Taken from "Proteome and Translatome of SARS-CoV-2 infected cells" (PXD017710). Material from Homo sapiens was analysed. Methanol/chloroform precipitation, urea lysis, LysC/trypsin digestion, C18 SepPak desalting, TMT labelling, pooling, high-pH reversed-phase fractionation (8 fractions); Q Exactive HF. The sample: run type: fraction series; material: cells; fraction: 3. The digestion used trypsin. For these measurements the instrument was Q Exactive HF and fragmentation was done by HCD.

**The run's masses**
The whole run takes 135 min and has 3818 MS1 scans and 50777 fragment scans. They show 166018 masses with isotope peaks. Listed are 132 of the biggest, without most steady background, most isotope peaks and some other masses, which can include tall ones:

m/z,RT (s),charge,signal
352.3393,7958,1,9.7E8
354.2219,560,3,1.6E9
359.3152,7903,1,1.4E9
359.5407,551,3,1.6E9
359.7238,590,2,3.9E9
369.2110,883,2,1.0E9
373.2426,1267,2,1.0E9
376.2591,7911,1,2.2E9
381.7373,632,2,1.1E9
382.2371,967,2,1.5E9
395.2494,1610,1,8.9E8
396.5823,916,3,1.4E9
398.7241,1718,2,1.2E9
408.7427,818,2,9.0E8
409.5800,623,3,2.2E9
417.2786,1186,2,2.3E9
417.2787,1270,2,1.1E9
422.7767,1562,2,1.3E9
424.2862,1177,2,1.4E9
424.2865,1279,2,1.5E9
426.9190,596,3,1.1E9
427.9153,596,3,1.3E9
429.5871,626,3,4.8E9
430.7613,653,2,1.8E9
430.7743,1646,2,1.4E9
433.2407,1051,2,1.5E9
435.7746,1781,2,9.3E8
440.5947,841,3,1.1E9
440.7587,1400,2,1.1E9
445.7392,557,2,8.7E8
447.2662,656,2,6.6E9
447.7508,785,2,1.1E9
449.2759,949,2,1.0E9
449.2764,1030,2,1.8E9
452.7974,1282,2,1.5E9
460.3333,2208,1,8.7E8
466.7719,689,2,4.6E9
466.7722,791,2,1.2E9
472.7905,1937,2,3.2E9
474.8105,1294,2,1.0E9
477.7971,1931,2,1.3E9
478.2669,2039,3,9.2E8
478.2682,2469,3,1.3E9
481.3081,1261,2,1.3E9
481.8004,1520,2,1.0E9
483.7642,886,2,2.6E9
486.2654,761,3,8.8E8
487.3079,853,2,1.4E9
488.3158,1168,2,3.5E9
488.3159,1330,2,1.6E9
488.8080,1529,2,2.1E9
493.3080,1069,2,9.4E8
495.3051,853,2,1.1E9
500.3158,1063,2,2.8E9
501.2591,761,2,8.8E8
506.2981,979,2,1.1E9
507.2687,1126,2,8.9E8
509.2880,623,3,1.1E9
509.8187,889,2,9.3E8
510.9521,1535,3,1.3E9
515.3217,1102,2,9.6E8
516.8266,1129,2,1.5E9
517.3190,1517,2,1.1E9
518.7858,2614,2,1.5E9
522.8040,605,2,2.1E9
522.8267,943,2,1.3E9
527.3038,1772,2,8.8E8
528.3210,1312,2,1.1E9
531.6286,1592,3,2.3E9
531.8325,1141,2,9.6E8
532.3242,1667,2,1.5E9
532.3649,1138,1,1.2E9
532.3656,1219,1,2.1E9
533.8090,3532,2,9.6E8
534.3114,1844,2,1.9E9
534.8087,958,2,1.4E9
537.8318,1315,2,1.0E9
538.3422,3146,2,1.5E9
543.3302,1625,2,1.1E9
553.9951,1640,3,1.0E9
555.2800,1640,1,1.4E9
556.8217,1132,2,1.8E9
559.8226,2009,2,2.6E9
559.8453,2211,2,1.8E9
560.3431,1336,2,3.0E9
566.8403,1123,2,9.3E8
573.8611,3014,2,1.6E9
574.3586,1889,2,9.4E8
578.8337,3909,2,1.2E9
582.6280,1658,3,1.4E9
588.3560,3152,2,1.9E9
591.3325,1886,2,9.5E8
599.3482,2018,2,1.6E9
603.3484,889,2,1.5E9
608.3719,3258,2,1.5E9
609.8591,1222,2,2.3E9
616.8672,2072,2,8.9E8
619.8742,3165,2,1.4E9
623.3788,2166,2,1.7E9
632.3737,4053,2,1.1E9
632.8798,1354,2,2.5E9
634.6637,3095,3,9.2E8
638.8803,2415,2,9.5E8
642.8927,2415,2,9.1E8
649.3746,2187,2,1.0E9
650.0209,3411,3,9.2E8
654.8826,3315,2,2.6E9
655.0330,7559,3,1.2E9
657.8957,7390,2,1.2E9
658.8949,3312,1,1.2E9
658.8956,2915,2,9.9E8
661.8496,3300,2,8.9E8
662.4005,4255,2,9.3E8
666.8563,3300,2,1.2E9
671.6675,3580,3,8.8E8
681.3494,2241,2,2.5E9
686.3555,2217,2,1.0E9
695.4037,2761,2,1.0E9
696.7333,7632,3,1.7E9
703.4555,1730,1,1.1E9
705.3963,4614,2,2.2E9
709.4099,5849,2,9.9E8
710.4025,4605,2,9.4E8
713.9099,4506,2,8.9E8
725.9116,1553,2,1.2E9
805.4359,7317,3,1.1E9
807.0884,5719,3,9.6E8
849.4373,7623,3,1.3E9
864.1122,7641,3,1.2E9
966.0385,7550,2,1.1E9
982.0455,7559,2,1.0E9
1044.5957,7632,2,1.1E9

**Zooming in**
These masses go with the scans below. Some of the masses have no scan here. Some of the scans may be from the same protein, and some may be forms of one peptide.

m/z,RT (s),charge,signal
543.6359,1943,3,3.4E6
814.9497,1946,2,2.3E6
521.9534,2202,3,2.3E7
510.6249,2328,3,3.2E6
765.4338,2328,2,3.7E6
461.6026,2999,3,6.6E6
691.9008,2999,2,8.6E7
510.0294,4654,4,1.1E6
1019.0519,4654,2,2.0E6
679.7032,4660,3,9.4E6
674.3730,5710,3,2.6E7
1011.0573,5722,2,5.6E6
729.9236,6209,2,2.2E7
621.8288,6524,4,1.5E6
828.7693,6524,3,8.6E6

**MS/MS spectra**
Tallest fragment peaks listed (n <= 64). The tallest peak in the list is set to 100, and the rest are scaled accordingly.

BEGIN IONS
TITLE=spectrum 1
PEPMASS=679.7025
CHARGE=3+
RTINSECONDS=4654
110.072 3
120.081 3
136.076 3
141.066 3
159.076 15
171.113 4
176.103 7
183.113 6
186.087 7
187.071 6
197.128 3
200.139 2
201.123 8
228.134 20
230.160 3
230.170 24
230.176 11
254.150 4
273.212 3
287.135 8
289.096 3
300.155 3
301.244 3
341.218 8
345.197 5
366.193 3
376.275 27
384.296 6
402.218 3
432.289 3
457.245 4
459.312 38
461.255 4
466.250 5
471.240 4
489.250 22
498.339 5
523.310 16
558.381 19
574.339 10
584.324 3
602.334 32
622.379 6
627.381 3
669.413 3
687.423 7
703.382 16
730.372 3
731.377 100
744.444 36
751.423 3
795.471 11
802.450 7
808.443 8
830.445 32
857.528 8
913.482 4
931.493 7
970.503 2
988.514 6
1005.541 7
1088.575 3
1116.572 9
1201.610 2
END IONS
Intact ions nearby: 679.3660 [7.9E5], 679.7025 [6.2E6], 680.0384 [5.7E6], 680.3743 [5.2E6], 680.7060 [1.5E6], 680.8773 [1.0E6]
Best candidate: (+229.16)-DGSLEVTGQLGEVM(+15.99)K(+229.16) 99%
Ion assignments: internal TG-H2O (141.066), internal TG (159.076), internal LG (171.113), internal SL-H2O (183.113), internal GQ (186.087), internal GE (187.071), internal SL (201.123), tag ion (230.170), internal TGQ (287.135), internal LGE (300.155), b1+ (345.197), y1+ (376.275), b2+ (402.218), y2-CH4SO+ (459.312), a3+ (461.255), b3-H2O+ (471.240), b3+ (489.250), y2+ (523.310), y3-CH4SO+ (558.381), a4+ (574.339), b4-H2O+ (584.324), b4+ (602.334), y3+ (622.379), y4-CH4SO+ (687.423), a5+ (703.382), b5+ (731.377), y5-CH4SO+ (744.444), y4+ (751.423), a6+ (802.450), y5+ (808.443), b6+ (830.445), y6-CH4SO+ (857.528), b7-H2O+ (913.482), b7+ (931.493), b8-H2O+ (970.503), b8+ (988.514), a9+ (1088.575), b9+ (1116.572)

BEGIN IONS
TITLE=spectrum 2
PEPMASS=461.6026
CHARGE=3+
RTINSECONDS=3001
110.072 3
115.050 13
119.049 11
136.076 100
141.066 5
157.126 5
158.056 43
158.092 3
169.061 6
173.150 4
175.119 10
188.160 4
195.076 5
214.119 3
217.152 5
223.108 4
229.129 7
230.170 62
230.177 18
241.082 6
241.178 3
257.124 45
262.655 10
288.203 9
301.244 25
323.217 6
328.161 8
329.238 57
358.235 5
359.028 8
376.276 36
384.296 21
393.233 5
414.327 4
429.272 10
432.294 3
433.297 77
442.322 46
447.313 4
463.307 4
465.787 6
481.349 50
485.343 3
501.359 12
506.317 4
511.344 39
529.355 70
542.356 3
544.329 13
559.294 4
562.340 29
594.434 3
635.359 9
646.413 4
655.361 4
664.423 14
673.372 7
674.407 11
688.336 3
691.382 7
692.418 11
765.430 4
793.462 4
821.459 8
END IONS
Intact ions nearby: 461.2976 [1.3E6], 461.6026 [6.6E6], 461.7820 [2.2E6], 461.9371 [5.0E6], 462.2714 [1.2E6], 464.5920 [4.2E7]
Best candidate: (+229.16)-VISYEEGK(+229.16) 99%
Ion assignments: imm Y (136.076), y2++ (217.152), tag ion (230.170), a1+ (301.244), b1+ (329.238), y1+ (376.276), a2+ (414.327), y2+ (433.297), b2+ (442.322), a3+ (501.359), b3-H2O+ (511.344), b3+ (529.355), y3-H2O+ (544.329), y3+ (562.340), a4+ (664.423), y4-H2O+ (673.372), b4-H2O+ (674.407), y4+ (691.382), b4+ (692.418), a5+ (793.462), b5+ (821.459)

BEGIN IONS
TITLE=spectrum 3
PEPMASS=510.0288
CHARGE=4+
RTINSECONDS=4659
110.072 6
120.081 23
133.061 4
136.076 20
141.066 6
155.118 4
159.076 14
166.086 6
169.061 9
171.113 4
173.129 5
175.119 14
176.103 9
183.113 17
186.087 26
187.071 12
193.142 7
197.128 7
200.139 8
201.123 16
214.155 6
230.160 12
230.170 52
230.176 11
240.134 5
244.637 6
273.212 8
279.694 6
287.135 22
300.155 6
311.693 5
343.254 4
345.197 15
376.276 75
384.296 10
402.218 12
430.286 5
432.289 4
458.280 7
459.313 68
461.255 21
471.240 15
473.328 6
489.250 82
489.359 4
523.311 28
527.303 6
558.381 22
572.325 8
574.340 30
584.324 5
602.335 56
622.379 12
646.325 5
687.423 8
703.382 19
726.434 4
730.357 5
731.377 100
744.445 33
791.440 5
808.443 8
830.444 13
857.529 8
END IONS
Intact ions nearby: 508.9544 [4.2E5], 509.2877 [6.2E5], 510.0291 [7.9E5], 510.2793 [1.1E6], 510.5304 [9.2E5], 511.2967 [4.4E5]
The same neutral mass as scan 1, in a different charge state and at about the same time. The peaks in common include that scan's b3+, b4+, b5+, b6+, y1+, y2+, y3+ and y5+.
Best candidate: (+229.16)-DGSLEVTGQLGEVM(+15.99)K(+229.16) 99%
Ion assignments: internal TG-H2O (141.066), internal TG (159.076), internal GE-H2O (169.061), internal LG (171.113), internal SL-CO (173.129), internal SL-H2O (183.113), internal GQ (186.087), internal GE (187.071), internal SL (201.123), tag ion (230.170), y3-CH4SO++ (279.694), internal TGQ (287.135), internal LGE (300.155), y3++ (311.693), b1+ (345.197), y1+ (376.276), b2+ (402.218), y2-CH4SO+ (459.313), a3+ (461.255), b3-H2O+ (471.240), b3+ (489.250), y2+ (523.311), y3-CH4SO+ (558.381), a4+ (574.340), b4-H2O+ (584.324), b4+ (602.335), y3+ (622.379), y4-CH4SO+ (687.423), a5+ (703.382), b5+ (731.377), y5-CH4SO+ (744.445), y5+ (808.443), b6+ (830.444), y6-CH4SO+ (857.529)

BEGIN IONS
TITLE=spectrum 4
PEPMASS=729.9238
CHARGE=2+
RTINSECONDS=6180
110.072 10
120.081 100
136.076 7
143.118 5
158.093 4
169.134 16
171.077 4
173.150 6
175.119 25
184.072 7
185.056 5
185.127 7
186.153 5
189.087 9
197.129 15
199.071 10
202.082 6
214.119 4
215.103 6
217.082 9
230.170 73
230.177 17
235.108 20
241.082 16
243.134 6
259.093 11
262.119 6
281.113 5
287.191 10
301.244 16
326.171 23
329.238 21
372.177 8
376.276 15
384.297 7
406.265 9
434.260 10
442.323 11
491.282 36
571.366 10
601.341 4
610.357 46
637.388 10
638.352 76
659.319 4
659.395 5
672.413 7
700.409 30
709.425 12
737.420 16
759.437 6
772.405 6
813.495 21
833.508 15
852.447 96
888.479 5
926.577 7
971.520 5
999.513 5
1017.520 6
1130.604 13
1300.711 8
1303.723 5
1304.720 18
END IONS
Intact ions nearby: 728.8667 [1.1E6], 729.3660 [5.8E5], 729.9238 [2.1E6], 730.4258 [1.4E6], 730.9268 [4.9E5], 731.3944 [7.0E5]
Best candidate: (+229.16)-VIEELLQTER 99%
Ion assignments: y1-NH3+ (158.093), y1+ (175.119), tag ion (230.170), a1+ (301.244), b1+ (329.238), b2+ (442.323), b3+ (571.366), a4+ (672.413), b4+ (700.409), y6+ (759.437), b5+ (813.495), y7+ (888.479), b6+ (926.577), y8-H2O+ (999.513), y8+ (1017.520), y9+ (1130.604)

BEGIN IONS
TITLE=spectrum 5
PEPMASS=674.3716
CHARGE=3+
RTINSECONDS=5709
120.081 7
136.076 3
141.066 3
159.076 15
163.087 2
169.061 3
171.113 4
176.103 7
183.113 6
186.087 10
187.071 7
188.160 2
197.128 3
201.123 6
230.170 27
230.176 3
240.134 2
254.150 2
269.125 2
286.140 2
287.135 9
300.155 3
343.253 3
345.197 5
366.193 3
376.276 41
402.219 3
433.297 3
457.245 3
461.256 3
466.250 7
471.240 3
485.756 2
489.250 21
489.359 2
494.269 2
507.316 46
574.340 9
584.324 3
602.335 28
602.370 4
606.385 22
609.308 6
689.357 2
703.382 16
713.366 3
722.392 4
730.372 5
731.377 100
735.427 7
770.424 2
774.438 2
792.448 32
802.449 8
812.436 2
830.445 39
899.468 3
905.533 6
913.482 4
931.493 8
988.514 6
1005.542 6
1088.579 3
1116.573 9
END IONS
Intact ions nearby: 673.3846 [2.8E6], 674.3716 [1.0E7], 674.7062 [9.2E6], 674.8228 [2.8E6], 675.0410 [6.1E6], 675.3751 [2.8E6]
Against scan 1, this peptide measures about 15.99 Da lighter. Shared peaks include scan 1's b3+, b4+, b5+, b6+, b7+, b8+, b9+ and y1+. Shifted by that mass: that scan's y2+ to 507.316, y3+ to 606.385, y4+ to 735.427, y5+ to 792.448.
Best candidate: (+229.16)-DGSLEVTGQLGEVMK(+229.16) 99%
Ion assignments: internal TG-H2O (141.066), internal TG (159.076), internal GE-H2O (169.061), internal LG (171.113), internal SL-H2O (183.113), internal GQ (186.087), internal GE (187.071), internal SL (201.123), tag ion (230.170), internal TGQ-H2O (269.125), internal GEV (286.140), internal TGQ (287.135), internal LGE (300.155), b1+ (345.197), y1+ (376.276), b2+ (402.219), a3+ (461.256), b3-H2O+ (471.240), b3+ (489.250), y2+ (507.316), a4+ (574.340), b4-H2O+ (584.324), b4+ (602.335), y3+ (606.385), a5+ (703.382), b5-H2O+ (713.366), b5+ (731.377), y4+ (735.427), y5-H2O+ (774.438), y5+ (792.448), a6+ (802.449), b6-H2O+ (812.436), b6+ (830.445), y6+ (905.533), b7-H2O+ (913.482), b7+ (931.493), b8+ (988.514), a9+ (1088.579), b9+ (1116.573)

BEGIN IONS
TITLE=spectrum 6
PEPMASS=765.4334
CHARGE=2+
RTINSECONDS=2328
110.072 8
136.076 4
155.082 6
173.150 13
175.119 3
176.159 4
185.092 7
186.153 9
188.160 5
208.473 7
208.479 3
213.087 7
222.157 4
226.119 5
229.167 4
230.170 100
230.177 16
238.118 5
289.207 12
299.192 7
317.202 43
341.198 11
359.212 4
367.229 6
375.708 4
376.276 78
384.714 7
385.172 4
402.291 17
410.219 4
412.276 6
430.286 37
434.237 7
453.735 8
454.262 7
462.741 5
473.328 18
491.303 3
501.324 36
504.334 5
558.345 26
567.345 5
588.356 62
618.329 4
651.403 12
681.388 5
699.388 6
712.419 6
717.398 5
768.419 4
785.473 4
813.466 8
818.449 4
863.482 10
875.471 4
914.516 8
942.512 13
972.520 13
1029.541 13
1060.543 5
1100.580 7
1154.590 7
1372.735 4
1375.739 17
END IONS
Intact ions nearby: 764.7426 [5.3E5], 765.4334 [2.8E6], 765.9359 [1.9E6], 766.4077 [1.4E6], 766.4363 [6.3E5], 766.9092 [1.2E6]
Best candidate: (+229.16)-SLAGPGTEPDK(+229.16) 99%
Ion assignments: internal GP (155.082), internal PD-CO (185.092), internal PD (213.087), internal AGP (226.119), tag ion (230.170), a1+ (289.207), b1+ (317.202), y1+ (376.276), internal PGTE (385.172), a2+ (402.291), b2-H2O+ (412.276), b2+ (430.286), a3+ (473.328), y2+ (491.303), b3+ (501.324), b4+ (558.345), y3+ (588.356), y4-H2O+ (699.388), b6+ (712.419), y4+ (717.398), a7+ (785.473), b7+ (813.466), y5+ (818.449), y6+ (875.471), a8+ (914.516), b8+ (942.512), y7+ (972.520), y8+ (1029.541), y9+ (1100.580), b10+ (1154.590)

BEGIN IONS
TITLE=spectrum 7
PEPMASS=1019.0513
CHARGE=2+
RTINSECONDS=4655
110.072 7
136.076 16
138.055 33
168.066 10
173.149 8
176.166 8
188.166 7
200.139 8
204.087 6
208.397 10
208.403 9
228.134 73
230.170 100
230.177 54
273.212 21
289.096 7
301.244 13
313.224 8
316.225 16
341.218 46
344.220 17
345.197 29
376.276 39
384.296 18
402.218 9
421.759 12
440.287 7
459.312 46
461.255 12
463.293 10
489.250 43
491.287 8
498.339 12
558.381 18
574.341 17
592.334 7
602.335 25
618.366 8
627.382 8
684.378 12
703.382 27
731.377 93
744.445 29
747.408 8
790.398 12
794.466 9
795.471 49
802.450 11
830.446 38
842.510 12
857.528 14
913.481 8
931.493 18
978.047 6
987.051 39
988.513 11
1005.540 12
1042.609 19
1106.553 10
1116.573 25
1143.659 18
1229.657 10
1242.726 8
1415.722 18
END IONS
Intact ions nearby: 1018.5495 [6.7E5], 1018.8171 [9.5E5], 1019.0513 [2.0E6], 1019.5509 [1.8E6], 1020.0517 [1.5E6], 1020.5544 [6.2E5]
Same neutral mass as scan 3, in a different charge state and at about the same time. The peaks in common include that scan's b1+, b2+, b3+, b4+, b5+, b6+ and y1+.
Best candidate: (+229.16)-DGSLEVTGQLGEVM(+15.99)K(+229.16) 99%
Ion assignments: tag ion (230.170), b1+ (345.197), y1+ (376.276), b2+ (402.218), y2-CH4SO+ (459.312), a3+ (461.255), b3+ (489.250), y3-CH4SO+ (558.381), a4+ (574.341), b4+ (602.335), a5+ (703.382), b5+ (731.377), y5-CH4SO+ (744.445), a6+ (802.450), b6+ (830.446), y6-CH4SO+ (857.528), b7-H2O+ (913.481), b7+ (931.493), precursor-CH4SO++ (987.051), b8+ (988.513), y8-CH4SO+ (1042.609), b9+ (1116.573), y9-CH4SO+ (1143.659), b10+ (1229.657), y10-CH4SO+ (1242.726), b12+ (1415.722)

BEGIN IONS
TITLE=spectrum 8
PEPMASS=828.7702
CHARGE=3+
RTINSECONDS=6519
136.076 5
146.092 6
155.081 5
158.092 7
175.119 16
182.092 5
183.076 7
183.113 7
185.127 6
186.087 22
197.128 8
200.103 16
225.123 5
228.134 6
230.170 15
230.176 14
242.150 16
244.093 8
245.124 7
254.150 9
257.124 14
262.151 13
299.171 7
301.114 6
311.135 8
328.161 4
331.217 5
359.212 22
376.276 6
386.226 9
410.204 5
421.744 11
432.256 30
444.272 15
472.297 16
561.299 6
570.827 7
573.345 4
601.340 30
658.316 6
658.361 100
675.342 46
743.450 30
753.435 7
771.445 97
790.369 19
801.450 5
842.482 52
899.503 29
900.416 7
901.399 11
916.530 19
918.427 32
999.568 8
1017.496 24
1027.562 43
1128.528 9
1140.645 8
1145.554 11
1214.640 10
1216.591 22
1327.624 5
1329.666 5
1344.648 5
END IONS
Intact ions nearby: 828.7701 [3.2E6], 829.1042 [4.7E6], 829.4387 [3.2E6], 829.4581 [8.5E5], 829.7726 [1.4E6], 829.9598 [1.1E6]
Best candidate: (+229.16)-ELEGLAGQLQAQVQDNEGLSR 99%
Ion assignments: y1-NH3+ (158.092), y1+ (175.119), internal LA (185.127), internal GQ (186.087), internal QA (200.103), internal QV (228.134), tag ion (230.170), internal QL (242.150), internal QD (244.093), y2-NH3+ (245.124), internal AGQ (257.124), y2+ (262.151), internal GQL (299.171), internal NEG (301.114), internal QAQ (328.161), a1+ (331.217), b1+ (359.212), y4+ (432.256), b2+ (472.297), y5+ (561.299), a3+ (573.345), b3+ (601.340), y6-NH3+ (658.316), b4+ (658.361), y6+ (675.342), a5+ (743.450), b5-H2O+ (753.435), b5+ (771.445), y7+ (790.369), b6+ (842.482), b7+ (899.503), y8-H2O+ (900.416), y8-NH3+ (901.399), y8+ (918.427), a8+ (999.568), y9+ (1017.496), b8+ (1027.562), y10-NH3+ (1128.528), b9+ (1140.645), y10+ (1145.554), y11+ (1216.591), y12-NH3+ (1327.624), y12+ (1344.648)

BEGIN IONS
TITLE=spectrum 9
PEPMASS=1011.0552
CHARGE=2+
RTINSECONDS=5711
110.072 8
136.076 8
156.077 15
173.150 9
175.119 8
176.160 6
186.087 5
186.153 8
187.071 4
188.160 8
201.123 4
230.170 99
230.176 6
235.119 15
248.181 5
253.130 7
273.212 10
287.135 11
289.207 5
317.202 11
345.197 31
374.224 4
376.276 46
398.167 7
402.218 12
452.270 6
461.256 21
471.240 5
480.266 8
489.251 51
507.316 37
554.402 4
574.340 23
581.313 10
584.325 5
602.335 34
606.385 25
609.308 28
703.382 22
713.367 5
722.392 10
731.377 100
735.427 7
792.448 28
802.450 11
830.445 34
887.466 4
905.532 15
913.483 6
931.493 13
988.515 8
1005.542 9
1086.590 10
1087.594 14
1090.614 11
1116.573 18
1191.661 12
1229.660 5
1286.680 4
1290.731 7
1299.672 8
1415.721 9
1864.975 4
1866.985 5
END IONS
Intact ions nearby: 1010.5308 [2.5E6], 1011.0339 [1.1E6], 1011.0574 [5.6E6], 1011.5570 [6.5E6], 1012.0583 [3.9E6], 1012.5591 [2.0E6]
Same neutral mass as scan 5, at another charge and at about the same time. Shared peaks include scan 5's b8+, b9+, y1+, y2+, y3+, y4+, y5+ and y6+.
Best candidate: (+229.16)-DGSLEVTGQLGEVMK(+229.16) 99%
Ion assignments: internal GQ (186.087), internal GE (187.071), internal SL (201.123), tag ion (230.170), internal TGQ (287.135), a1+ (317.202), b1+ (345.197), a2+ (374.224), y1+ (376.276), b2+ (402.218), a3+ (461.256), b3-H2O+ (471.240), b3+ (489.251), y2+ (507.316), a4+ (574.340), b4-H2O+ (584.325), b4+ (602.335), y3+ (606.385), a5+ (703.382), b5-H2O+ (713.367), b5+ (731.377), y4+ (735.427), y5+ (792.448), a6+ (802.450), b6+ (830.445), y6+ (905.532), b7-H2O+ (913.483), b7+ (931.493), b8+ (988.515), y8+ (1090.614), b9+ (1116.573), y9+ (1191.661), b10+ (1229.660), b11+ (1286.680), y10+ (1290.731), b12+ (1415.721)

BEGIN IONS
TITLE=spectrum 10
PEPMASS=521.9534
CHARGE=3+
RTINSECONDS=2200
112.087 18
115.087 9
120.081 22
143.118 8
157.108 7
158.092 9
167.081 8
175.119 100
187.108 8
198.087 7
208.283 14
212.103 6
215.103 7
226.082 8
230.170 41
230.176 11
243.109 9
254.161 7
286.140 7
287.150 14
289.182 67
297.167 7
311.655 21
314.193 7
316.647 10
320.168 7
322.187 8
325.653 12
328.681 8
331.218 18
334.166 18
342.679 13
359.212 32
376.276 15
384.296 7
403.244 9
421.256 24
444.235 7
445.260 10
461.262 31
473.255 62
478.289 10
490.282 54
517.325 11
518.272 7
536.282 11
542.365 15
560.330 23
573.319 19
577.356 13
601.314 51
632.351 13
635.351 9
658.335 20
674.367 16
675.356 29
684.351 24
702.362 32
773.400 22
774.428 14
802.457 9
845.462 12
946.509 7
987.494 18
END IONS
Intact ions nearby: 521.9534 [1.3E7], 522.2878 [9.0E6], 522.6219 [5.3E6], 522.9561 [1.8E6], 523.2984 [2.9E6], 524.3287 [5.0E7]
Best candidate: (+229.16)-ENQTAVDVFRR 99%
Ion assignments: imm R-NH3 (112.087), imm F (120.081), y1-H2O+ (157.108), y1-NH3+ (158.092), y1+ (175.119), internal VD-CO (187.108), internal VD (215.103), tag ion (230.170), internal NQ (243.109), internal AVD (286.140), y4++ (289.182), y2-NH3+ (314.193), y2+ (331.218), b1+ (359.212), internal VFR (403.244), a2+ (445.260), y3-NH3+ (461.262), b2+ (473.255), y3+ (478.289), internal DVFR (518.272), y4-NH3+ (560.330), a3+ (573.319), y4+ (577.356), b3+ (601.314), y5-H2O+ (674.367), y5-NH3+ (675.356), b4-H2O+ (684.351), b4+ (702.362), b5+ (773.400), y6-NH3+ (774.428), y7-NH3+ (845.462), y8-NH3+ (946.509), b7+ (987.494)

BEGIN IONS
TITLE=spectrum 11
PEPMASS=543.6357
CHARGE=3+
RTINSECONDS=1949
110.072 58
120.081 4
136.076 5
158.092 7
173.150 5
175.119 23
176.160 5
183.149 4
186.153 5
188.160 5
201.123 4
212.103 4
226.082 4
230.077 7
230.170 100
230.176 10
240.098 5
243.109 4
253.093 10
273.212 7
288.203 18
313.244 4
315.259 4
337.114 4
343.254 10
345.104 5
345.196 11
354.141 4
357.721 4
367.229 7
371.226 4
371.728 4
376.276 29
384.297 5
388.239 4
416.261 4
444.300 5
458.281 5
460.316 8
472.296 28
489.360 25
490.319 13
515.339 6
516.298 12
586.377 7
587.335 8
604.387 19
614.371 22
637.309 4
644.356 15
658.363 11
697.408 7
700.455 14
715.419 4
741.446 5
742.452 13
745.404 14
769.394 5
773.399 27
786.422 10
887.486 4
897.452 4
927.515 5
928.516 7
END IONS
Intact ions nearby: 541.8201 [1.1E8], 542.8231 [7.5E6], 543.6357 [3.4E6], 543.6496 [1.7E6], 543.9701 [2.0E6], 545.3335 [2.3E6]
Best candidate: (+229.16)-LEAATQQNQQLR 99%
Ion assignments: y1-NH3+ (158.092), y1+ (175.119), tag ion (230.170), y2+ (288.203), a1+ (315.259), b1+ (343.254), y3+ (416.261), a2+ (444.300), b2+ (472.296), a3+ (515.339), a4+ (586.377), b4+ (614.371), y5+ (658.363), b5-H2O+ (697.408), b5+ (715.419), y6-NH3+ (769.394), y6+ (786.422), y7-NH3+ (897.452)

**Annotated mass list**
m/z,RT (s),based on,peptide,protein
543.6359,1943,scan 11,(+229.16)-LEAATQQNQQLR,GOLGA2
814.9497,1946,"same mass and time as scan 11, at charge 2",(+229.16)-LEAATQQNQQLR,GOLGA2
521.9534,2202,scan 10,(+229.16)-ENQTAVDVFRR,RHEB
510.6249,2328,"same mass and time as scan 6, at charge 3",(+229.16)-SLAGPGTEPDK(+229.16),DNMBP
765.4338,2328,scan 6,(+229.16)-SLAGPGTEPDK(+229.16),DNMBP
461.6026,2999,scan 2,(+229.16)-VISYEEGK(+229.16),RHEB
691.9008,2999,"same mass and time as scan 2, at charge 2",(+229.16)-VISYEEGK(+229.16),RHEB
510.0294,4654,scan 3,(+229.16)-DGSLEVTGQLGEVM(+15.99)K(+229.16),LONP1
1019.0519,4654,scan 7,(+229.16)-DGSLEVTGQLGEVM(+15.99)K(+229.16),LONP1
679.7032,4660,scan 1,(+229.16)-DGSLEVTGQLGEVM(+15.99)K(+229.16),LONP1
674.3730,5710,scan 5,(+229.16)-DGSLEVTGQLGEVMK(+229.16),LONP1
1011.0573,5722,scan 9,(+229.16)-DGSLEVTGQLGEVMK(+229.16),LONP1
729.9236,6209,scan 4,(+229.16)-VIEELLQTER,DNMBP
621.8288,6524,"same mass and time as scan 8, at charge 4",(+229.16)-ELEGLAGQLQAQVQDNEGLSR,GOLGA2
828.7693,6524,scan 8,(+229.16)-ELEGLAGQLQAQVQDNEGLSR,GOLGA2

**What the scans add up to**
- Scans 2 and 10: 2 peptides of GTP-binding protein Rheb (RHEB, Q15382). These scans cover residues 128-135 and 152-162 of its 184 residues.
- Scans 4 and 6: 2 peptides of Dynamin-binding protein (DNMBP, Q6XZF7). These scans cover residues 562-572 and 788-797 of its 1577 residues.
- Scans 8 and 11: 2 peptides of Golgin subfamily A member 2 (GOLGA2, Q08379). These scans cover residues 475-495 and 675-686 of its 1002 residues.